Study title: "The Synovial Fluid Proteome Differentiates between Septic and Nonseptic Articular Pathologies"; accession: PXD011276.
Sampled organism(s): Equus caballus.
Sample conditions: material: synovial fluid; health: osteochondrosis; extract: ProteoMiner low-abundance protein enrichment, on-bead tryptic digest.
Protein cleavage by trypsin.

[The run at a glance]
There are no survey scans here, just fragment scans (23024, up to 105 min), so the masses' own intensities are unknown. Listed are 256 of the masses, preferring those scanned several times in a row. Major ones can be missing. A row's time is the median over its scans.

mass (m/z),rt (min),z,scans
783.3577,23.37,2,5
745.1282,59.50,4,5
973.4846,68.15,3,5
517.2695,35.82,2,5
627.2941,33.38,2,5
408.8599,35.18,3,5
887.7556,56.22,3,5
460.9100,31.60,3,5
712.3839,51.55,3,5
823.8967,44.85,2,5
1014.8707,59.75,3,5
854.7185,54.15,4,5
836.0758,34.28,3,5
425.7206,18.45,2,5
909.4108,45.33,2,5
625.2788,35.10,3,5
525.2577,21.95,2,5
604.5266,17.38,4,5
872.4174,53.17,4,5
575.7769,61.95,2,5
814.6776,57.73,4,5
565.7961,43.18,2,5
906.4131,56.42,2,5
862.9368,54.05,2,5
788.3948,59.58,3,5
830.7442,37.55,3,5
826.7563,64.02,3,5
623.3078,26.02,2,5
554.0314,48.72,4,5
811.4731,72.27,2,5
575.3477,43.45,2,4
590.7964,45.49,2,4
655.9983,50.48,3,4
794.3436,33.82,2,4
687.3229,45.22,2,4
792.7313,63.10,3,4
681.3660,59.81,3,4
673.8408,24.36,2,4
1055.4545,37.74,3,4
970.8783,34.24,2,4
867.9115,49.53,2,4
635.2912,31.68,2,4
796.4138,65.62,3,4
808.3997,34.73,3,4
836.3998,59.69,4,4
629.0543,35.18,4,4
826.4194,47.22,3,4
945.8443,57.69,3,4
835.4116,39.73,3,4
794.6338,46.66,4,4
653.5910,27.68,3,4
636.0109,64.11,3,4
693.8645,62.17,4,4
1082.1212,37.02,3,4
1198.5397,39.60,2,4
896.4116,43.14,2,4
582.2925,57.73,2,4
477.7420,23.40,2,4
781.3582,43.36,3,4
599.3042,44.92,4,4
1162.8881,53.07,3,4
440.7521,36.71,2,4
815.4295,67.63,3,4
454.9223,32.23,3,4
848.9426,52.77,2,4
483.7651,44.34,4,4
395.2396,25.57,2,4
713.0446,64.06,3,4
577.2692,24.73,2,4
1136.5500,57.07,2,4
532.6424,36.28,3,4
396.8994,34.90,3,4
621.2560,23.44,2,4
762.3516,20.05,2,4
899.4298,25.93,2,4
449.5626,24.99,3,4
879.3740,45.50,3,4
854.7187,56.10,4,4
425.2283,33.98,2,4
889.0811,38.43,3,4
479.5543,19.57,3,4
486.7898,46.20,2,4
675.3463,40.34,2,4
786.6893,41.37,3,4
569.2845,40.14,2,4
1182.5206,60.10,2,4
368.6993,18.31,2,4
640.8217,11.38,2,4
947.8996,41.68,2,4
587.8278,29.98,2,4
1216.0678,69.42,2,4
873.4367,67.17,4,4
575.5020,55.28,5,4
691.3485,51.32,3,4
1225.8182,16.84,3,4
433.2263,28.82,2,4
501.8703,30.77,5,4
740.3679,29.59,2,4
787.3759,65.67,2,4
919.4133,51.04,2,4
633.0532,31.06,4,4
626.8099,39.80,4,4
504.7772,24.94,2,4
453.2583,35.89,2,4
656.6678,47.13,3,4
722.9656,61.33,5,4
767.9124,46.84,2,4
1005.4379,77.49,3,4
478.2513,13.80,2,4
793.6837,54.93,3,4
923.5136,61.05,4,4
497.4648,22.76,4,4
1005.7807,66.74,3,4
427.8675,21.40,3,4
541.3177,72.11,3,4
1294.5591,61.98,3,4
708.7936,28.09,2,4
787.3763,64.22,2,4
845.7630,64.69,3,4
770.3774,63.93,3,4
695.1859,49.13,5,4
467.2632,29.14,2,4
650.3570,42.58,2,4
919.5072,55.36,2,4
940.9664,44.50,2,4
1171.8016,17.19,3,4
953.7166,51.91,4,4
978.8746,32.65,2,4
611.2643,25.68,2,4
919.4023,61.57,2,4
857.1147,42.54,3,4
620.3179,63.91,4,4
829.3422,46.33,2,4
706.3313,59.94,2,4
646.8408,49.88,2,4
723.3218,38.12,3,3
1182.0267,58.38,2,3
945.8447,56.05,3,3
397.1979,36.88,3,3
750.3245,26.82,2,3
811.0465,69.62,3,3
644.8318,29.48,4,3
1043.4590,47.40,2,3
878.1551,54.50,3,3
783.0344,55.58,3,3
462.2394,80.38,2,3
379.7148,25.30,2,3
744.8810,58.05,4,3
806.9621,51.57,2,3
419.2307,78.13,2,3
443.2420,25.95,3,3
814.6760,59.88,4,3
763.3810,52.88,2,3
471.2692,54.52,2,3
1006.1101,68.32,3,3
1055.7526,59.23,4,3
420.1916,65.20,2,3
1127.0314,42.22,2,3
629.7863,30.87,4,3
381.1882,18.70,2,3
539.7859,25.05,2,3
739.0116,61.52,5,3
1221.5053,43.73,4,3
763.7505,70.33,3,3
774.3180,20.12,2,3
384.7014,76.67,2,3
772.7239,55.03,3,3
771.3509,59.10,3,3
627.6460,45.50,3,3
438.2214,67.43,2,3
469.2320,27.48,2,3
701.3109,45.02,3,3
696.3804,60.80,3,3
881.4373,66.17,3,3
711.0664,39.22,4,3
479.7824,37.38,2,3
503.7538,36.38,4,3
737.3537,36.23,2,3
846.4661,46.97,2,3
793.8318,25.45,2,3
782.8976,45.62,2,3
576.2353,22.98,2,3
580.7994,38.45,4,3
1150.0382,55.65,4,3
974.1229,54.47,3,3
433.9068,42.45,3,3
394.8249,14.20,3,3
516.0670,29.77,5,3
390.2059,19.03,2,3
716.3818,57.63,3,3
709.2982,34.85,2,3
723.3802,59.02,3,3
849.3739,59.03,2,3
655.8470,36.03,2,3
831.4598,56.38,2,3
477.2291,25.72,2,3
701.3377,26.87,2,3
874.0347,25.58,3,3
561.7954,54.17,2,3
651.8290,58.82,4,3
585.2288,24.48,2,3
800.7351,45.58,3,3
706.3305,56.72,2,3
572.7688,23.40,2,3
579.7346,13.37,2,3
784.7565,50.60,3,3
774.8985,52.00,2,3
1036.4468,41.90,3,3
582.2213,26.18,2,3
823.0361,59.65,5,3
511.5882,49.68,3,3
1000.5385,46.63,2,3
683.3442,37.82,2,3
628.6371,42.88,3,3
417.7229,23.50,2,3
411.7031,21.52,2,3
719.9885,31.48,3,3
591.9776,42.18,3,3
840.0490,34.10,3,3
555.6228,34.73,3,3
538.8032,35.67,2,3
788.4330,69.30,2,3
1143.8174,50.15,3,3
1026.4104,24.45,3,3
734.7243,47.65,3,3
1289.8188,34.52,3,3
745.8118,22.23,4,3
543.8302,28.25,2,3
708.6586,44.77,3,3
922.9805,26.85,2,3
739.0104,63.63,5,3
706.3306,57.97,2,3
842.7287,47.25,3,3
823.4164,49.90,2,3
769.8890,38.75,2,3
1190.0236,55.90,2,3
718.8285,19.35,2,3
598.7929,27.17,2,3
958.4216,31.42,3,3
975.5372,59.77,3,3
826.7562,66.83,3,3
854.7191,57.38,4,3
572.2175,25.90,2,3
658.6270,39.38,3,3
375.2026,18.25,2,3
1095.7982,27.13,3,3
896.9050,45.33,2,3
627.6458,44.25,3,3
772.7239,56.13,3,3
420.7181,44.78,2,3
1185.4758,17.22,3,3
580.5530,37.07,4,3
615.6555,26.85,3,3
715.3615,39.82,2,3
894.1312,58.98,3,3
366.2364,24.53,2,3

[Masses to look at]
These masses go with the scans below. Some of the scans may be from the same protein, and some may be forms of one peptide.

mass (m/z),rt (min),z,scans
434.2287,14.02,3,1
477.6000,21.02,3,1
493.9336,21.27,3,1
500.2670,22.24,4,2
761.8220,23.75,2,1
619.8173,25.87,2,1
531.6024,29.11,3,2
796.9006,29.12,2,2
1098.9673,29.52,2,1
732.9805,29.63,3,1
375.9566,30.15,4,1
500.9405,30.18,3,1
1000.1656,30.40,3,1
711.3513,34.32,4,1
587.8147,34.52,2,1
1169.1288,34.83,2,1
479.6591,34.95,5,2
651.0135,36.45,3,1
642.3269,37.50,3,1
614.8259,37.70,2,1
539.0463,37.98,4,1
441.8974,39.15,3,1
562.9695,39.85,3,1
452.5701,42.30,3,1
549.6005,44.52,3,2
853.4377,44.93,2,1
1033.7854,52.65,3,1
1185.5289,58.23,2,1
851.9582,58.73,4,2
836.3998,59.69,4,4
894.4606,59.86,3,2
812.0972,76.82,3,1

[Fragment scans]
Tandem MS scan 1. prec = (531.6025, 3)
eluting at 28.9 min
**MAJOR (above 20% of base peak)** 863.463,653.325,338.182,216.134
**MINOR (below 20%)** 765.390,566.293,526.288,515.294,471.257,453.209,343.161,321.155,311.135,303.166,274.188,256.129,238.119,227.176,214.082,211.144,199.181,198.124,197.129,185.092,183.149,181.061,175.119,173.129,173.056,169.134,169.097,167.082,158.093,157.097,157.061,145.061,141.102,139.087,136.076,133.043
Peak annotations: {"136.076": "imm(Y)", "141.102": "internal PA-CO", "145.061": "a2", "157.097": "internal SP-CO", "158.093": "y1-NH3", "167.082": "internal SP-H2O", "169.097": "internal PA", "173.056": "b2", "175.119": "y1", "183.149": "internal PI-CO", "185.092": "internal SP", "198.124": "internal SK-H2O", "211.144": "internal PI", "216.134": "internal SK", "238.119": "internal SPA-H2O", "256.129": "internal SPA", "303.166": "internal SSK", "321.155": "y2-NH3", "338.182": "y2", "343.161": "internal SPAS", "453.209": "y3", "471.257": "internal PASSK", "526.288": "internal PISID", "566.293": "y4", "653.325": "y5", "863.463": "y7"}
Top hit: GDSPASSKPISIDYR
Posterior probability: 99%
Other candidates: none
From: Fibronectin (FN1, Q28377)

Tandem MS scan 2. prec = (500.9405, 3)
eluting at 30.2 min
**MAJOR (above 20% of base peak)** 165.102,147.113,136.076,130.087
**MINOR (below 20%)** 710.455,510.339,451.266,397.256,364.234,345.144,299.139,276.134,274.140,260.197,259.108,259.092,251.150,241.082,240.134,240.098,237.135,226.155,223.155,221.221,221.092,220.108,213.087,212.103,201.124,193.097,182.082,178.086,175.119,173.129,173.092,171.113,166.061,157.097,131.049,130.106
Peak annotations: {"130.087": "y1-NH3", "147.113": "y1", "259.108": "b2-NH3", "260.197": "y2", "276.134": "b2", "364.234": "internal LLH", "397.256": "y3", "451.266": "internal SLLH", "510.339": "y4", "710.455": "y6"}
Top hit: FQEEEKSLLHLK
Posterior probability: 98%
Other candidates: none
From: Paraoxonase (PON1, A0A9L0T0M3)

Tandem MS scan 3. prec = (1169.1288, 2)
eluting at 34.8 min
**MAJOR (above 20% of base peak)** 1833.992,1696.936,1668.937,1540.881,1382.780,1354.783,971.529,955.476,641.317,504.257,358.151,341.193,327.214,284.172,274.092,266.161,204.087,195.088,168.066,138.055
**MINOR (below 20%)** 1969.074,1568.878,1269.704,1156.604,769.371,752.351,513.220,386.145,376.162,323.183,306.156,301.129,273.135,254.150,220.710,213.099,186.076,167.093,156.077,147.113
Peak annotations: {"147.113": "y1", "167.093": "internal GH-CO", "195.088": "internal GH", "254.150": "internal PGV", "266.161": "y2-H2O", "273.135": "internal HY-CO", "284.172": "y2", "301.129": "internal HY", "323.183": "y3-H2O", "327.214": "b3", "341.193": "y3", "358.151": "internal HYG", "504.257": "y4", "641.317": "y5", "752.351": "y6-NH3", "769.371": "y6", "955.476": "y8", "971.529": "b9", "1156.604": "b11", "1269.704": "b12", "1354.783": "a13", "1382.780": "b13", "1540.881": "a15", "1568.878": "b15", "1668.937": "a16", "1696.936": "b16", "1833.992": "b17"}
Top hit: GLRPGVVYEGQLISVQHYGHK
Posterior probability: 99%
Other candidates: none
From: Fibronectin (FN1, Q28377)

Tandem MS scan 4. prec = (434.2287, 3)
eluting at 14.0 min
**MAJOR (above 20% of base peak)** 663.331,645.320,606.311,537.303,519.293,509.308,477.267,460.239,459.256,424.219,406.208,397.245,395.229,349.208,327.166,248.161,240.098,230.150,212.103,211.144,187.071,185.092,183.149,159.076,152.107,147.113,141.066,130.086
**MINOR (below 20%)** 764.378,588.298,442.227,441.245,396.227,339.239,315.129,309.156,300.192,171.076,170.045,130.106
Peak annotations: {"130.086": "y1-NH3", "141.066": "internal TG-H2O", "147.113": "y1", "159.076": "internal TG", "171.076": "a2", "183.149": "internal PL-CO", "187.071": "internal GE", "211.144": "internal PL", "230.150": "y2-H2O", "248.161": "y2", "309.156": "b3-H2O", "315.129": "internal GEQ", "327.166": "b3", "339.239": "internal KPL", "349.208": "y3", "396.227": "a4", "406.208": "b4-H2O", "424.219": "b4", "459.256": "y4-H2O", "460.239": "y4-NH3", "477.267": "y4", "509.308": "a5", "519.293": "b5-H2O", "537.303": "b5", "588.298": "y5-H2O", "606.311": "y5", "645.320": "y6-H2O", "663.331": "y6", "764.378": "y7"}
Top hit: ES(-18.01)KPLTGEQTTK
Posterior probability: 50%
Other candidates: E(-18.01)SKPLTGEQTTK (40%)
From: Fibronectin (FN1, Q28377)

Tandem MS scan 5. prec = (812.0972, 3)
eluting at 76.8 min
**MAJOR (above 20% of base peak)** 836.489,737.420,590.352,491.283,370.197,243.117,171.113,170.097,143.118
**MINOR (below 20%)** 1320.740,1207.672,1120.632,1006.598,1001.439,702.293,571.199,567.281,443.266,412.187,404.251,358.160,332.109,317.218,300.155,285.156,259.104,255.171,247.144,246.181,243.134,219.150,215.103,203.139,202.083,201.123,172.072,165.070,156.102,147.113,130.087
Peak annotations: {"130.087": "y1-NH3", "143.118": "a2", "147.113": "y1", "171.113": "b2", "172.072": "internal NG", "201.123": "internal LS", "202.083": "internal SN", "219.150": "internal VF-CO", "243.134": "internal IE", "247.144": "internal VF", "259.104": "internal SNG", "285.156": "internal NGL", "300.155": "b3", "317.218": "y3", "332.109": "internal SED", "358.160": "internal EDL", "404.251": "y4", "491.283": "y5", "590.352": "y6", "737.420": "y7", "836.489": "y8", "1001.439": "b10", "1006.598": "y10", "1120.632": "y11", "1207.672": "y12"}
Top hit: GIEAGSEDLEILSNGLVFVSSGLK
Posterior probability: 99%
Other candidates: none
From: Paraoxonase (PON1, A0A9L0T0M3)

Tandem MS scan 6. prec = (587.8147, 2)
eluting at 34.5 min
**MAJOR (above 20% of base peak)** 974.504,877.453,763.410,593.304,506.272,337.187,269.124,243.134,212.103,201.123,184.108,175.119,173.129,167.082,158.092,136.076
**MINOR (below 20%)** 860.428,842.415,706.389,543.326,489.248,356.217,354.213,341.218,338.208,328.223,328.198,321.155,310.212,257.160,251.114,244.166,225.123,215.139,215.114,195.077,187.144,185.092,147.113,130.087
Peak annotations: {"136.076": "imm(Y)", "158.092": "y1-NH3", "167.082": "internal SP-H2O", "173.129": "a2", "175.119": "y1", "184.108": "internal PN-CO", "185.092": "internal SP", "201.123": "b2", "212.103": "internal PN", "269.124": "internal PNG", "321.155": "y2-NH3", "489.248": "y4-NH3", "506.272": "y4", "593.304": "y5", "706.389": "y6", "763.410": "y7", "860.428": "y8-NH3", "877.453": "y8", "974.504": "y9"}
Top hit: SLPNGLSPAYR
Posterior probability: 99%
Other candidates: none
From: Alpha-2-HS-glycoprotein (AHSG, A0A5F5Q0V8)

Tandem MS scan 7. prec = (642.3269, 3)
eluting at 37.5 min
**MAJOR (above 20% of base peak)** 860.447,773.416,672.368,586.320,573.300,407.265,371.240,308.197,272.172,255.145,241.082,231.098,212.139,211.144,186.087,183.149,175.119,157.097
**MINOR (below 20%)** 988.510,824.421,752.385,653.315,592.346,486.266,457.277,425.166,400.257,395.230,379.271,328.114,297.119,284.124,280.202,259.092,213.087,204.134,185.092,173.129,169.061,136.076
Peak annotations: {"157.097": "internal VG", "175.119": "y1", "183.149": "internal PL-CO", "185.092": "internal SP", "186.087": "internal GQ", "211.144": "internal PL", "231.098": "a2", "241.082": "b2-H2O", "255.145": "y2-NH3", "259.092": "b2", "272.172": "y2", "308.197": "internal PPL", "328.114": "b3-H2O", "371.240": "y3", "395.230": "internal SPPL", "407.265": "internal PPLV", "425.166": "b4-H2O", "486.266": "y4", "573.300": "y5", "592.346": "internal PPLVGQ", "653.315": "b6", "672.368": "y6", "752.385": "b7", "773.416": "y7", "860.447": "y8", "988.510": "y9"}
Top hit: EESPPLVGQQSTVSDVPR
Posterior probability: 99%
Other candidates: none
From: Fibronectin (FN1, Q28377)

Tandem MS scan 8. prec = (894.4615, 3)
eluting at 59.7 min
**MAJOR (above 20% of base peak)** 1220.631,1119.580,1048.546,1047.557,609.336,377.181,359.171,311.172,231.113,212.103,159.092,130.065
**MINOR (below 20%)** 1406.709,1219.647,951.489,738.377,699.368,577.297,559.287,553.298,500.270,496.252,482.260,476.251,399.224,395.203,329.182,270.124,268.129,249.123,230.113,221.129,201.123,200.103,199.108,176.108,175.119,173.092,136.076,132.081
Peak annotations: {"136.076": "imm(Y)", "159.092": "imm(W)", "173.092": "internal TA", "175.119": "y1", "199.108": "internal TP", "200.103": "internal AQ", "201.123": "internal VT", "212.103": "internal PN", "221.129": "a2", "230.113": "internal TQ", "231.113": "b2-H2O", "249.123": "b2", "311.172": "internal PNV", "329.182": "internal TQV", "359.171": "b3-H2O", "377.181": "b3", "395.203": "y3", "399.224": "internal VTPT", "476.251": "b4", "496.252": "y4", "500.270": "internal PTSLT", "553.298": "internal PNVQ(+0.98)L", "559.287": "b5-H2O", "577.297": "b5", "609.336": "y5", "738.377": "y6", "951.489": "y8", "1048.546": "y9", "1119.580": "y10", "1220.631": "y11", "1406.709": "y12"}
Top hit: FTQVTPTSLTAQWTAPNVQ(+0.98)LTGYR
Posterior probability: 95%
Other candidates: none
From: Fibronectin (FN1, Q28377)

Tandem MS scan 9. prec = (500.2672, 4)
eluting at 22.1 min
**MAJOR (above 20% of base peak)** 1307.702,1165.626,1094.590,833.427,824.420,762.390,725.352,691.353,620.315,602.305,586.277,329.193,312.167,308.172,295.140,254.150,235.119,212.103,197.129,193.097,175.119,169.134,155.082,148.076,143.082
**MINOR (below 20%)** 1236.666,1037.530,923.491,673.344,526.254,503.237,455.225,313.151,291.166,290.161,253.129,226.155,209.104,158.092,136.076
Peak annotations: {"143.082": "internal AA", "155.082": "internal GP", "158.092": "y1-NH3", "169.134": "internal PV-CO", "175.119": "y1", "197.129": "internal PV", "209.104": "internal AH", "212.103": "internal PN", "235.119": "internal HP", "254.150": "internal GPV", "290.161": "b3-H2O", "295.140": "internal PNT-H2O", "308.172": "b3", "312.167": "y3-NH3", "313.151": "internal PNT", "329.193": "y3", "455.225": "internal PNTAA", "586.277": "y5", "602.305": "b6-H2O", "620.315": "b6", "673.344": "b7-H2O", "691.353": "b7", "725.352": "y6-NH3", "762.390": "b8", "824.420": "y7-NH3", "833.427": "b9", "923.491": "y8-NH3", "1094.590": "y10", "1165.626": "y11", "1236.666": "y12", "1307.702": "y13"}
Top hit: VAHPNTAAAAGPVVRPC(+57.02)PGR
Posterior probability: 90%
Other candidates: none
From: Alpha-2-HS-glycoprotein (AHSG, A0A5F5Q0V8)

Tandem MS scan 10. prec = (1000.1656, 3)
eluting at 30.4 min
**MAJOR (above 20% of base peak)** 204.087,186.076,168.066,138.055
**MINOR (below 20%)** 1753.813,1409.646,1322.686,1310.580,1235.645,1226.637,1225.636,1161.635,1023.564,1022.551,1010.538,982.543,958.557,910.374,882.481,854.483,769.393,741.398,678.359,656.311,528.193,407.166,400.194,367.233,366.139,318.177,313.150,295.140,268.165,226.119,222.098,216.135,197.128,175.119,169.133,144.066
Peak annotations: {"318.177": "y3", "400.194": "b3", "407.166": "y7²⁺", "656.311": "b5", "741.398": "a6", "769.393": "b6", "854.483": "a7", "882.481": "b7", "910.374": "y8", "982.543": "a8", "1010.538": "b8", "1235.645": "b10", "1310.580": "y12", "1322.686": "b11", "1409.646": "y13"}
Top hit: RQDQQIIQPQSPVAVGQSKPGC(+57.02)YDNGK
Posterior probability: 90%
Other candidates: none
From: Fibronectin (FN1, Q28377)

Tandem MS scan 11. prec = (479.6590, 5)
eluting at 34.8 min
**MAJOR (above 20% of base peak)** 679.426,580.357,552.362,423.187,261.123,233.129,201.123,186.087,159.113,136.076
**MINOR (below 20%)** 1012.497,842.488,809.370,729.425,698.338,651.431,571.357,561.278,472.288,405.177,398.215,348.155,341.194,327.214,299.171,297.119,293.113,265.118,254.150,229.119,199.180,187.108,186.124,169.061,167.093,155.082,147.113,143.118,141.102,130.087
Against scan 3, this peptide measures about 57.02 Da heavier. The peaks in common include that scan's b3 and y1. Shifted by that mass: that scan's y2 to 341.194, y3 to 398.215, y4 to 561.278, y5 to 698.338, y8 to 1012.497.
Peak annotations: {"130.087": "y1-NH3", "136.076": "imm(Y)", "143.118": "a2", "147.113": "y1", "254.150": "internal PGV", "299.171": "internal GQL", "327.214": "b3", "341.194": "y2", "398.215": "y3", "552.362": "a6", "561.278": "y4", "580.357": "b6", "651.431": "a7", "679.426": "b7", "698.338": "y5", "809.370": "y6-NH3", "842.488": "b8", "1012.497": "y8"}
Top hit: GLRPGVVYEGQLISVQHYGH(+57.02)K
Posterior probability: 85%
Other candidates: none
From: Fibronectin (FN1, Q28377)

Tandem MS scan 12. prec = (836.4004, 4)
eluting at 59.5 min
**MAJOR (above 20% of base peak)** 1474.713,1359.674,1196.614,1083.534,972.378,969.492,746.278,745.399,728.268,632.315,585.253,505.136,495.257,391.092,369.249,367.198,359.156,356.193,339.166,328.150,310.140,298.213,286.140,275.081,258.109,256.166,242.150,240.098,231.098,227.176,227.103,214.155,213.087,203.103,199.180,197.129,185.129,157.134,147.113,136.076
Peak annotations: {"136.076": "imm(Y)", "147.113": "y1", "157.134": "internal AL-CO", "185.129": "internal AL", "199.180": "internal LL-CO", "203.103": "internal ET-CO", "213.087": "internal DP", "214.155": "a2", "227.103": "internal PE", "227.176": "internal LL", "231.098": "internal ET", "240.098": "internal EQ-H2O", "242.150": "b2", "256.166": "internal AAL", "258.109": "internal EQ", "275.081": "internal NC(+57.02)", "286.140": "internal AVD", "298.213": "internal ALL", "310.140": "internal PET-H2O", "328.150": "internal PET", "339.166": "b3-NH3", "356.193": "b3", "359.156": "internal TEQ", "367.198": "y3", "369.249": "internal AALL", "391.092": "internal C(+57.02)DD", "495.257": "y4", "505.136": "internal NC(+57.02)DD", "585.253": "internal PETEQ", "632.315": "y5", "728.268": "b6-H2O", "745.399": "y6", "746.278": "b6", "969.492": "y8", "972.378": "b8", "1083.534": "y9", "1196.614": "y10", "1359.674": "y11", "1474.713": "y12"}
Top hit: QLNC(+57.02)DDPETEQAALLAVDYINSHIHQGYK
Posterior probability: 99%
Other candidates: none
From: Alpha-2-HS-glycoprotein (AHSG, A0A5F5Q0V8)

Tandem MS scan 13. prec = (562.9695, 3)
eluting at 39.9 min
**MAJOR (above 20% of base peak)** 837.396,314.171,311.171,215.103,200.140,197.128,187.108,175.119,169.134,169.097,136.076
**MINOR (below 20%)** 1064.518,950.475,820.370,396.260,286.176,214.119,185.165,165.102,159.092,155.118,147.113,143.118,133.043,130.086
Peak annotations: {"169.134": "internal PV-CO", "175.119": "y1", "187.108": "a2", "197.128": "internal PV", "214.119": "internal VN", "215.103": "b2", "286.176": "a3", "311.171": "internal PVN", "314.171": "b3", "820.370": "y7-NH3", "837.396": "y7", "950.475": "y8", "1064.518": "y9"}
Top hit: VDVLPVNLPGEH(+57.02)GQR
Posterior probability: 30%
Other candidates: VDVLPVNLPGE(+57.02)HGQR (10%)
From: Fibronectin (FN1, Q28377), if the peptide is right

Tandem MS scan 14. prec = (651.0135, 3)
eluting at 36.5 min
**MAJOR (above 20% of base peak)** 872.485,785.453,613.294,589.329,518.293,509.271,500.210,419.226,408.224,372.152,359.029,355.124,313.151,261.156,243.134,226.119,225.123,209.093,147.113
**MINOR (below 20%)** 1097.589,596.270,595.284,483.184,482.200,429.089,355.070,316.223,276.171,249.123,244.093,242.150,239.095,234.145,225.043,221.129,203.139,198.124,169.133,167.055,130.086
Peak annotations: {"130.086": "y1-NH3", "147.113": "y1", "234.145": "y2", "244.093": "b2", "313.151": "internal PQS", "355.124": "b3-NH3", "372.152": "b3", "419.226": "y4", "482.200": "b4-H2O", "483.184": "b4-NH3", "500.210": "b4", "509.271": "internal PQSPV", "518.293": "y5", "589.329": "y6", "595.284": "b5-H2O", "596.270": "b5-NH3", "613.294": "b5", "785.453": "y8", "872.485": "y9", "1097.589": "y11"}
Top hit: QDQQIIQPQSPVAVGQSK
Posterior probability: 99%
Other candidates: none
From: Fibronectin (FN1, Q28377)

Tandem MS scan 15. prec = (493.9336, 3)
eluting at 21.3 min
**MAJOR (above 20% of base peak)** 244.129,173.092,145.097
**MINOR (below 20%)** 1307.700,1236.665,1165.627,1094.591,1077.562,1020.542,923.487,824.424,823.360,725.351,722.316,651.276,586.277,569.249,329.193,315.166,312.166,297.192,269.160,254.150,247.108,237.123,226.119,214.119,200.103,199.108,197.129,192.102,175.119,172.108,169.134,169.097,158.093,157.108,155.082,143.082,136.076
Compared with scan 9, this peptide measures about 518.26 Da lighter. Shared peaks include that scan's y1, y3, y5, y10, y11, y12 and y13. Moved by the same mass: that scan's b7 to 173.092 (b2 here), b8 to 244.129 (b3 here), b9 to 315.166 (b4 here).
Peak annotations: {"143.082": "internal AA", "145.097": "a2", "155.082": "b2-H2O", "157.108": "y1-H2O", "158.093": "y1-NH3", "169.134": "internal PV-CO", "173.092": "b2", "175.119": "y1", "197.129": "internal PV", "200.103": "internal AAG", "214.119": "internal AAA", "226.119": "b3-H2O", "244.129": "b3", "254.150": "internal GPV", "312.166": "y3-NH3", "315.166": "b4", "329.193": "y3", "569.249": "y5-NH3", "586.277": "y5", "725.351": "y6-NH3", "824.424": "y7-NH3", "923.487": "y8-NH3", "1020.542": "y9-NH3", "1077.562": "y10-NH3", "1094.591": "y10", "1165.627": "y11", "1236.665": "y12", "1307.700": "y13"}
Top hit: TAAAAGPVVRPC(+57.02)PGR
Posterior probability: 99%
Other candidates: none
From: Alpha-2-HS-glycoprotein (AHSG, A0A5F5Q0V8)

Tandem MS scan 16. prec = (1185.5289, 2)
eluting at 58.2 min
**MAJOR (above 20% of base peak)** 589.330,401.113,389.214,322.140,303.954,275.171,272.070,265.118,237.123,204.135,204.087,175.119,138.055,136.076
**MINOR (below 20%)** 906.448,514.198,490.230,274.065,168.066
Peak annotations: {"136.076": "imm(Y)", "204.135": "y2", "237.123": "a2", "265.118": "b2", "275.171": "y3", "322.140": "b3", "389.214": "y4", "589.330": "y6", "906.448": "y9"}
Top hit: TYGMFSVDFTDEATSESLNAGK
Posterior probability: 90%
Other candidates: none
From: Cartilage intermediate layer protein (CILP, F7C2J3)

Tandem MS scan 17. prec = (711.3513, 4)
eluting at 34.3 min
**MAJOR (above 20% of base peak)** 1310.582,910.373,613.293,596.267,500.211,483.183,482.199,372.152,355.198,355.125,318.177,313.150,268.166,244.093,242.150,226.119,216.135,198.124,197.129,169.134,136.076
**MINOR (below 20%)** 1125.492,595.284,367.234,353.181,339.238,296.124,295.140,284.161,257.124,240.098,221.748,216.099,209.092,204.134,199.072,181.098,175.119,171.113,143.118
Relative to scan 10, this peptide measures about 156.10 Da lighter. Shared peaks include that scan's y3, y8 and y12. Shifted by that mass: scan 10's b3 to 244.093 (b2 here), b5 to 500.211 (b4 here), b6 to 613.293 (b5 here).
Peak annotations: {"136.076": "imm(Y)", "143.118": "internal VA-CO", "169.134": "internal PV-CO", "171.113": "internal VA", "197.129": "internal PV", "198.124": "internal QP-CO", "204.134": "y2", "216.099": "a2", "216.135": "internal SK", "226.119": "internal QP", "242.150": "internal QI", "244.093": "b2", "257.124": "internal QQ", "268.166": "internal PVA", "284.161": "internal SPV", "295.140": "internal PQS-H2O", "313.150": "internal PQS", "318.177": "y3", "355.125": "b3-NH3", "355.198": "internal SPVA", "367.234": "internal PVAV", "372.152": "b3", "482.199": "b4-H2O", "483.183": "b4-NH3", "500.211": "b4", "595.284": "b5-H2O", "596.267": "y5", "613.293": "b5", "910.373": "y8", "1125.492": "y10", "1310.582": "y12"}
Top hit: QDQQIIQPQSPVAVGQSKPGC(+57.02)YDNGK
Posterior probability: 90%
Other candidates: none
From: Fibronectin (FN1, Q28377)

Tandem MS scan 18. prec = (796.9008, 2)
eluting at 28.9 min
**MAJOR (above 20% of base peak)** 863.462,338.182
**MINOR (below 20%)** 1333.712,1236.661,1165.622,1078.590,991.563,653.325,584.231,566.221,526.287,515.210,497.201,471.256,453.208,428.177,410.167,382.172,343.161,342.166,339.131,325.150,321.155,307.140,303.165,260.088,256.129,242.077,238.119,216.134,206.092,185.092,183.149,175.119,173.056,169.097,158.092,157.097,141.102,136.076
Same neutral mass as scan 1, in a different charge state and at about the same time. Recurring here: that scan's b2, y1, y2, y3, y5 and y7.
Peak annotations: {"136.076": "imm(Y)", "141.102": "internal PA-CO", "157.097": "internal SP-CO", "158.092": "y1-NH3", "169.097": "internal PA", "173.056": "b2", "175.119": "y1", "185.092": "internal SP", "216.134": "internal SK", "238.119": "internal SPA-H2O", "242.077": "b3-H2O", "256.129": "internal SPA", "260.088": "b3", "303.165": "internal SSK", "321.155": "y2-NH3", "338.182": "y2", "339.131": "b4-H2O", "343.161": "internal SPAS", "410.167": "b5-H2O", "428.177": "b5", "453.208": "y3", "471.256": "internal PASSK", "497.201": "b6-H2O", "515.210": "b6", "526.287": "internal PISID", "584.231": "b7-H2O", "653.325": "y5", "863.462": "y7", "991.563": "y8", "1078.590": "y9", "1165.622": "y10", "1236.661": "y11", "1333.712": "y12"}
Top hit: GDSPASSKPISIDYR
Posterior probability: 99%
Other candidates: none
From: Fibronectin (FN1, Q28377)

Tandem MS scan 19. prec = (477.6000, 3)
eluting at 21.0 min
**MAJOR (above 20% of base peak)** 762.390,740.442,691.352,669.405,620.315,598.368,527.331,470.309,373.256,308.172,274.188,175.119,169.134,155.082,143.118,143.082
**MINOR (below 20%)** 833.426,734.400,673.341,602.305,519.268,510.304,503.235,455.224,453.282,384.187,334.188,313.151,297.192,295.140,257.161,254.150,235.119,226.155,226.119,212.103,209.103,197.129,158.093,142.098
Relative to scan 9, the neutral mass is about 567.26 Da lighter. Recurring here: scan 9's b3, b6, b7, b8, b9 and y1. Shifted by that mass: scan 9's y10 to 527.331 (y5 here), y11 to 598.368 (y6 here), y12 to 669.405 (y7 here), y13 to 740.442 (y8 here).
Peak annotations: {"143.082": "internal AA", "143.118": "a2", "155.082": "internal GP", "158.093": "y1-NH3", "169.134": "internal PV-CO", "175.119": "y1", "197.129": "internal PV", "209.103": "internal AH", "212.103": "internal PN", "226.119": "internal AGP", "235.119": "internal HP", "254.150": "internal GPV", "257.161": "y2-NH3", "274.188": "y2", "295.140": "internal PNT-H2O", "308.172": "b3", "313.151": "internal PNT", "373.256": "y3", "384.187": "internal PNTA", "453.282": "y4-NH3", "455.224": "internal PNTAA", "470.309": "y4", "510.304": "y5-NH3", "519.268": "b5", "527.331": "y5", "598.368": "y6", "602.305": "b6-H2O", "620.315": "b6", "669.405": "y7", "673.341": "b7-H2O", "691.352": "b7", "734.400": "a8", "740.442": "y8", "762.390": "b8", "833.426": "b9"}
Top hit: VAHPNTAAAAGPVVR
Posterior probability: 99%
Other candidates: none
From: Alpha-2-HS-glycoprotein (AHSG, A0A5F5Q0V8)

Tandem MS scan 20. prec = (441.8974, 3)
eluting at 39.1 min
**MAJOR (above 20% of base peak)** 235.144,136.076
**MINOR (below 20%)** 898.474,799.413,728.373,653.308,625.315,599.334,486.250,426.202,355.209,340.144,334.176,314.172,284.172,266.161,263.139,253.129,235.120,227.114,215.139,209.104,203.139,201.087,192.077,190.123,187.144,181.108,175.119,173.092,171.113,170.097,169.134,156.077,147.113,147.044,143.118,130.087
Peak annotations: {"130.087": "y1-NH3", "136.076": "imm(Y)", "143.118": "internal VA-CO", "147.113": "y1", "171.113": "internal VA", "173.092": "internal AE-CO", "181.108": "internal AH-CO", "201.087": "internal AE", "209.104": "internal AH", "235.144": "a2", "263.139": "b2", "266.161": "y2-H2O", "284.172": "y2", "314.172": "internal AEL", "334.176": "internal YVA", "340.144": "internal MAH", "355.209": "y3", "426.202": "b3", "486.250": "y4", "599.334": "y5", "728.373": "y6", "799.413": "y7", "898.474": "y8"}
Top hit: YVYVAELMAHK
Posterior probability: 99%
Other candidates: none
From: Paraoxonase (PON1, A0A9L0T0M3)

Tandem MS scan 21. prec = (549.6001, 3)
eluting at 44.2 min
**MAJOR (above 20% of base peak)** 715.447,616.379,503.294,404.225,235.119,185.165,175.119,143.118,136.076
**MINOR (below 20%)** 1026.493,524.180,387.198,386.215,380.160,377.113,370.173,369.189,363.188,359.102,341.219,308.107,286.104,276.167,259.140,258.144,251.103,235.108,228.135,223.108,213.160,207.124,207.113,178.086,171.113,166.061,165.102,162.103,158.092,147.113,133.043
Peak annotations: {"133.043": "imm(C(cam))", "136.076": "imm(Y)", "143.118": "internal AV-CO", "158.092": "y1-NH3", "171.113": "internal AV", "175.119": "y1", "185.165": "internal VL-CO", "207.113": "internal SF-CO", "213.160": "internal VL", "223.108": "a2", "228.135": "internal VQ", "235.108": "internal SF", "251.103": "b2", "258.144": "internal SAV", "259.140": "y2-NH3", "276.167": "y2", "308.107": "internal FC(+57.02)", "341.219": "internal LVQ", "359.102": "internal C(+57.02)TD-H2O", "370.173": "a3", "377.113": "internal C(+57.02)TD", "380.160": "b3-H2O", "386.215": "y3-H2O", "387.198": "y3-NH3", "404.225": "y3", "503.294": "y4", "524.180": "internal FC(+57.02)TD", "616.379": "y5", "715.447": "y6"}
Top hit: YSFC(+57.02)TDSAVLVQTR
Posterior probability: 99%
Other candidates: none
From: Fibronectin (FN1, Q28377)

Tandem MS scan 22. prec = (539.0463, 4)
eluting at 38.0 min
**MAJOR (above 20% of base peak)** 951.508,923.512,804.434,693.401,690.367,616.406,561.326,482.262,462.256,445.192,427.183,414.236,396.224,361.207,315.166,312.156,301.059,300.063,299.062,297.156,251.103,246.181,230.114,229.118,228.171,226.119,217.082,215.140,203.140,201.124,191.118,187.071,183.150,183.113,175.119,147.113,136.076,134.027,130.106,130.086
Peak annotations: {"130.086": "y1-NH3", "147.113": "y1", "187.071": "b2", "228.171": "y2-H2O", "246.181": "y2", "297.156": "b3-H2O", "315.166": "b3", "361.207": "y3", "396.224": "b4-H2O", "414.236": "b4", "445.192": "internal EVTD", "462.256": "y4", "561.326": "y5", "690.367": "y6"}
Top hit: ADKVPPPRDLQFVEVTDVK
Posterior probability: 99%
Other candidates: none
From: Fibronectin (FN1, Q28377)

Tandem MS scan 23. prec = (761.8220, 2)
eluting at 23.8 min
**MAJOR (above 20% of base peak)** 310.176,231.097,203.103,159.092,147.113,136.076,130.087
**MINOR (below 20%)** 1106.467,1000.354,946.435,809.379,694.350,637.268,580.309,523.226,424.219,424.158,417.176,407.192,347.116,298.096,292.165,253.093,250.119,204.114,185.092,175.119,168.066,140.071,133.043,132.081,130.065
Peak annotations: {"130.087": "y1-NH3", "133.043": "imm(C(cam))", "136.076": "imm(Y)", "147.113": "y1", "159.092": "imm(W)", "203.103": "a2", "231.097": "b2", "253.093": "internal HD", "292.165": "y2-H2O", "298.096": "internal C(+57.02)H", "310.176": "y2", "347.116": "internal WC(+57.02)", "407.192": "y3-NH3", "417.176": "b3", "424.158": "internal HDNG", "424.219": "y3", "580.309": "y5", "694.350": "y6", "809.379": "y7", "946.435": "y8", "1000.354": "b8", "1106.467": "y9"}
Top hit: TEWC(+57.02)HDNGVNYK
Posterior probability: 99%
Other candidates: none
From: a variant or close relative of Fibronectin (FN1, Q28377)

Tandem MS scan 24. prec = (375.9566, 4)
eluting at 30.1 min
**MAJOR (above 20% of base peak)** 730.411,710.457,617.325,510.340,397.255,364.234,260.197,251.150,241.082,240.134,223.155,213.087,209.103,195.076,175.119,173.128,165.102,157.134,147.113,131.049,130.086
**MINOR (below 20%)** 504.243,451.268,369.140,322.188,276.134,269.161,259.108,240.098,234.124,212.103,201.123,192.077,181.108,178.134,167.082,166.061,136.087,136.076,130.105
The same neutral mass as scan 2, in a different charge state and at about the same time. Recurring here: that scan's b2, y1, y2, y3, y4 and y6.
Peak annotations: {"130.086": "y1-NH3", "147.113": "y1", "259.108": "b2-NH3", "260.197": "y2", "276.134": "b2", "364.234": "internal LLH", "397.255": "y3", "451.268": "internal SLLH", "510.340": "y4", "710.457": "y6"}
Top hit: FQEEEKSLLHLK
Posterior probability: 95%
Other candidates: none
From: Paraoxonase (PON1, A0A9L0T0M3)

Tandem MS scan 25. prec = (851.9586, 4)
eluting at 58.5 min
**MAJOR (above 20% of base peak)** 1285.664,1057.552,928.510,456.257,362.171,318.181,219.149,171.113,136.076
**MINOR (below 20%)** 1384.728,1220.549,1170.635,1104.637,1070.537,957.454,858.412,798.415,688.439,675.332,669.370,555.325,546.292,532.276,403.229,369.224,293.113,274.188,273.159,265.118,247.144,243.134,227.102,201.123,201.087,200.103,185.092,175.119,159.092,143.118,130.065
Peak annotations: {"136.076": "imm(Y)", "175.119": "y1", "265.118": "a2", "293.113": "b2", "369.224": "y3", "456.257": "y4", "555.325": "y5", "669.370": "y6", "798.415": "y7"}
Top hit: YEVSVYALKDTLTSRPAQGIVTTLENVSPPR
Posterior probability: 60%
Other candidates: none
From: Fibronectin (FN1, Q28377), if the peptide is right

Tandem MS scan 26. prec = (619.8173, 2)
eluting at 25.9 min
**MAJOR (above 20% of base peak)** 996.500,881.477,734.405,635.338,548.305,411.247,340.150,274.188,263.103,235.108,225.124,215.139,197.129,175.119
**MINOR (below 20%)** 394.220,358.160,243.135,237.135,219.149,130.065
Peak annotations: {"175.119": "y1", "215.139": "a2", "225.124": "b2-H2O", "235.108": "internal DF-CO", "237.135": "internal HV", "243.135": "b2", "263.103": "internal DF", "274.188": "y2", "340.150": "b3-H2O", "358.160": "b3", "394.220": "y3-NH3", "411.247": "y3", "548.305": "y4", "635.338": "y5", "734.405": "y6", "881.477": "y7", "996.500": "y8"}
Top hit: ELDFVSHHVR
Posterior probability: 99%
Other candidates: none
From: Nucleobindin-1 (NUCB1, A0A3Q2KN19)

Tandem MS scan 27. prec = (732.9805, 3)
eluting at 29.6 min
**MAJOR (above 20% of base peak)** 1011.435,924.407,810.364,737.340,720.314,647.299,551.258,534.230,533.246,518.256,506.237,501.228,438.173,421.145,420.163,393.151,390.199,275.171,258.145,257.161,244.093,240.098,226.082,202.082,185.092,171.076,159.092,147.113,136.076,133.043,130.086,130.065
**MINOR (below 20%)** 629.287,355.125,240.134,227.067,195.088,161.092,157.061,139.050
Peak annotations: {"130.086": "y1-NH3", "133.043": "imm(C(cam))", "136.076": "imm(Y)", "147.113": "y1", "159.092": "imm(W)", "195.088": "internal GH", "202.082": "internal SN", "226.082": "b2-H2O", "227.067": "b2-NH3", "244.093": "b2", "257.161": "y2-H2O", "258.145": "y2-NH3", "275.171": "y2", "390.199": "y3", "420.163": "b4-H2O", "421.145": "b4-NH3", "438.173": "b4", "501.228": "y4-NH3", "518.256": "y4", "533.246": "b5-H2O", "534.230": "b5-NH3", "551.258": "b5", "629.287": "y5-H2O", "647.299": "y5", "720.314": "b6-NH3", "737.340": "b6", "810.364": "y6", "924.407": "y7", "1011.435": "y8"}
Top hit: QDGHLWC(+57.02)STTSNYEQDQK
Posterior probability: 99%
Other candidates: none
From: Fibronectin (FN1, Q28377)

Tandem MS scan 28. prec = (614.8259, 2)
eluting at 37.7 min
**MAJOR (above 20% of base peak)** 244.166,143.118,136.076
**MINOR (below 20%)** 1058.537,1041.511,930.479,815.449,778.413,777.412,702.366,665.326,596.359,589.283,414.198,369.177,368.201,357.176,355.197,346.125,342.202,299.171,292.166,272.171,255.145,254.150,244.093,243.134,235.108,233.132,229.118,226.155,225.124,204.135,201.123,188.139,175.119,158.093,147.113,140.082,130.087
Peak annotations: {"130.087": "y1-NH3", "143.118": "a1", "147.113": "y1", "201.123": "internal LS", "226.155": "y2-H2O", "229.118": "internal DI", "244.093": "internal QD", "244.166": "y2", "299.171": "b2", "342.202": "internal DIL", "346.125": "internal SEE", "355.197": "y3-H2O", "357.176": "internal QDI", "414.198": "b3", "589.283": "y5", "702.366": "y6", "815.449": "y7", "930.479": "y8", "1041.511": "y9-NH3", "1058.537": "y9"}
Top hit: (+57.02)-IQDILSEEPK
Posterior probability: 90%
Other candidates: none
From: Paraoxonase (PON1, A0A9L0T0M3)

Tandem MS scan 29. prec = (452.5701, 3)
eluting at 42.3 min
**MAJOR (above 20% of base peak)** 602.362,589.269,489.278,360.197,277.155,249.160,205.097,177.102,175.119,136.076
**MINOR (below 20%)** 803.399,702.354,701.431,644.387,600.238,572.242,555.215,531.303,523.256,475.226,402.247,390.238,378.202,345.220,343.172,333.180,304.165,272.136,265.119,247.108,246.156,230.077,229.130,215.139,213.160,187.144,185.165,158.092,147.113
Peak annotations: {"136.076": "imm(Y)", "158.092": "y1-NH3", "175.119": "y1", "187.144": "internal TL-CO", "215.139": "internal TL", "229.130": "y2-NH3", "230.077": "internal ND", "246.156": "y2", "247.108": "internal YT-H2O", "249.160": "a2", "265.119": "internal YT", "277.155": "b2", "343.172": "y3-NH3", "360.197": "y3", "378.202": "internal LYT", "390.238": "b3", "475.226": "y4", "572.242": "y5-NH3", "589.269": "y5", "702.354": "y6", "803.399": "y7"}
Top hit: IYLYTLNDNAR
Posterior probability: 99%
Other candidates: none
From: Fibronectin (FN1, Q28377)
Another precursor seems to contribute: GFVLSLNR, 2+, precursor 453.27. Ions: b2 205.097, b3 304.165, y3 402.247, y4 489.278, y5 602.362, y6 701.431

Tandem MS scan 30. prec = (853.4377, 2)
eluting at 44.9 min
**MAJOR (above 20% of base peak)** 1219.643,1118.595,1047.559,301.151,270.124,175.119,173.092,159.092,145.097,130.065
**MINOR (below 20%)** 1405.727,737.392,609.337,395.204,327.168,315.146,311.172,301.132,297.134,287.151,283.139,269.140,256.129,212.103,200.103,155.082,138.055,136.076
Relative to scan 8, this peptide measures about 975.50 Da lighter. The peaks in common include that scan's y1, y3 and y5.
Peak annotations: {"136.076": "imm(Y)", "145.097": "a2", "155.082": "b2-H2O", "159.092": "imm(W)", "173.092": "b2", "175.119": "y1", "200.103": "internal AQ", "212.103": "internal PN", "283.139": "b3-H2O", "287.151": "internal QW-CO", "301.151": "b3", "311.172": "internal PNV", "315.146": "internal QW", "395.204": "y3", "609.337": "y5", "737.392": "y6", "1047.559": "y9", "1118.595": "y10", "1219.643": "y11", "1405.727": "y12"}
Top hit: TAQWTAPNVQLTGYR
Posterior probability: 99%
Other candidates: none
From: Fibronectin (FN1, Q28377)

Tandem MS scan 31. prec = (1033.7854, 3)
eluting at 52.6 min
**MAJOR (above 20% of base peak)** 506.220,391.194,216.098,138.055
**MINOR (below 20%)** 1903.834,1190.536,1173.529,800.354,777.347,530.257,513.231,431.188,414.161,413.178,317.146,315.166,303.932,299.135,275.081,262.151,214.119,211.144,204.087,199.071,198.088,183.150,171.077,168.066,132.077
Peak annotations: {"183.150": "internal PI-CO", "198.088": "b2-H2O", "199.071": "b2-NH3", "211.144": "internal PI", "214.119": "internal NV", "216.098": "b2", "299.135": "b3-H2O", "315.166": "internal TNV", "317.146": "b3", "391.194": "y3", "413.178": "b4-H2O", "414.161": "b4-NH3", "431.188": "b4", "506.220": "y4", "513.231": "b5-NH3", "530.257": "b5", "777.347": "y6", "1190.536": "y10"}
Top hit: TNTNVTC(+57.02)PIEC(+57.02)FM(+15.99)PLDVQADRDDSRE
Posterior probability: 90%
Other candidates: none
From: a variant or close relative of Fibronectin (FN1, Q28377)

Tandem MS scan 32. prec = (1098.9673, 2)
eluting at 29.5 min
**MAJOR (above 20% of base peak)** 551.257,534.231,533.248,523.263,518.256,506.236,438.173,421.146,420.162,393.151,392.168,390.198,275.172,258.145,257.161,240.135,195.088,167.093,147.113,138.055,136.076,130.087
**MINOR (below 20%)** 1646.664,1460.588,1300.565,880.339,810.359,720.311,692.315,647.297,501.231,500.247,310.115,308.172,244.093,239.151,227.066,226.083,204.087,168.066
Same neutral mass as scan 27, at another charge and at about the same time. The peaks in common include scan 27's b4, b5, y1, y2, y3, y4, y5 and y6.
Peak annotations: {"130.087": "y1-NH3", "136.076": "imm(Y)", "147.113": "y1", "167.093": "internal GH-CO", "195.088": "internal GH", "226.083": "b2-H2O", "227.066": "b2-NH3", "244.093": "b2", "257.161": "y2-H2O", "258.145": "y2-NH3", "275.172": "y2", "308.172": "internal GHL", "310.115": "internal DGH", "390.198": "y3", "420.162": "b4-H2O", "421.146": "b4-NH3", "438.173": "b4", "500.247": "y4-H2O", "501.231": "y4-NH3", "518.256": "y4", "523.263": "a5", "533.248": "b5-H2O", "534.231": "b5-NH3", "551.257": "b5", "647.297": "y5", "720.311": "b6-NH3", "810.359": "y6", "880.339": "b7-NH3", "1300.565": "y11", "1460.588": "y12", "1646.664": "y13"}
Top hit: QDGHLWC(+57.02)STTSNYEQDQK
Posterior probability: 99%
Other candidates: none
From: Fibronectin (FN1, Q28377)

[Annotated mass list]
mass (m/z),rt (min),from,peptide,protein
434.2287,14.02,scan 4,ES(-18.01)KPLTGEQTTK (site uncertain),FN1
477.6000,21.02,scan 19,VAHPNTAAAAGPVVR,AHSG
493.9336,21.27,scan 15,TAAAAGPVVRPC(+57.02)PGR,AHSG
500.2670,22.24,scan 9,VAHPNTAAAAGPVVRPC(+57.02)PGR,AHSG
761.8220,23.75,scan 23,TEWC(+57.02)HDNGVNYK,a variant or close relative of FN1
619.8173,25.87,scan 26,ELDFVSHHVR,NUCB1
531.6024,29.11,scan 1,GDSPASSKPISIDYR,FN1
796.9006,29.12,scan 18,GDSPASSKPISIDYR,FN1
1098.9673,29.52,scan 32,QDGHLWC(+57.02)STTSNYEQDQK,FN1
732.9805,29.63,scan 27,QDGHLWC(+57.02)STTSNYEQDQK,FN1
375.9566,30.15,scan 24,FQEEEKSLLHLK,PON1
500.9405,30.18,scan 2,FQEEEKSLLHLK,PON1
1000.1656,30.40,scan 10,RQDQQIIQPQSPVAVGQSKPGC(+57.02)YDNGK,FN1
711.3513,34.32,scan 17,QDQQIIQPQSPVAVGQSKPGC(+57.02)YDNGK,FN1
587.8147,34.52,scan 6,SLPNGLSPAYR,AHSG
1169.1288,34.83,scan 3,GLRPGVVYEGQLISVQHYGHK,FN1
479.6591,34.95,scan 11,GLRPGVVYEGQLISVQHYGH(+57.02)K,FN1
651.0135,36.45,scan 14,QDQQIIQPQSPVAVGQSK,FN1
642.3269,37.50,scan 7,EESPPLVGQQSTVSDVPR,FN1
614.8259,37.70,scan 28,(+57.02)-IQDILSEEPK,PON1
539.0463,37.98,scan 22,ADKVPPPRDLQFVEVTDVK,FN1
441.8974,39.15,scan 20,YVYVAELMAHK,PON1
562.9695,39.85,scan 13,VDVLPVNLPGEH(+57.02)GQR (only a guess),"FN1, if the peptide is right"
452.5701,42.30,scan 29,IYLYTLNDNAR,FN1
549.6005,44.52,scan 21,YSFC(+57.02)TDSAVLVQTR,FN1
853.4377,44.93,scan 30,TAQWTAPNVQLTGYR,FN1
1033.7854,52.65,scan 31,TNTNVTC(+57.02)PIEC(+57.02)FM(+15.99)PLDVQADRDDSRE,a variant or close relative of FN1
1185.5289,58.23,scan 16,TYGMFSVDFTDEATSESLNAGK,CILP
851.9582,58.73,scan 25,YEVSVYALKDTLTSRPAQGIVTTLENVSPPR (uncertain),"FN1, if the peptide is right"
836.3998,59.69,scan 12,QLNC(+57.02)DDPETEQAALLAVDYINSHIHQGYK,AHSG
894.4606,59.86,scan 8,FTQVTPTSLTAQWTAPNVQ(+0.98)LTGYR,FN1
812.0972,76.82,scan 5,GIEAGSEDLEILSNGLVFVSSGLK,PON1

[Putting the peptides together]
- Scans 1, 3, 4, 7, 8, 10, 11, 14, 17, 18, 21, 22, 23, 27, 29, 30, 31 and 32: 15 peptides of Fibronectin (FN1, Q28377) or of its close relatives. Scans 13 and 25 may belong here too.
- Scans 2, 5, 20, 24 and 28: 4 peptides of Paraoxonase (PON1, A0A9L0T0M3). These scans cover residues 47-70, 146-157, 234-244 and 307-316 of its 355 residues.
- Scans 6, 9, 12, 15 and 19: 5 peptides of Alpha-2-HS-glycoprotein (AHSG, A0A5F5Q0V8). These scans cover residues 18-57 and 338-357 of its 363 residues.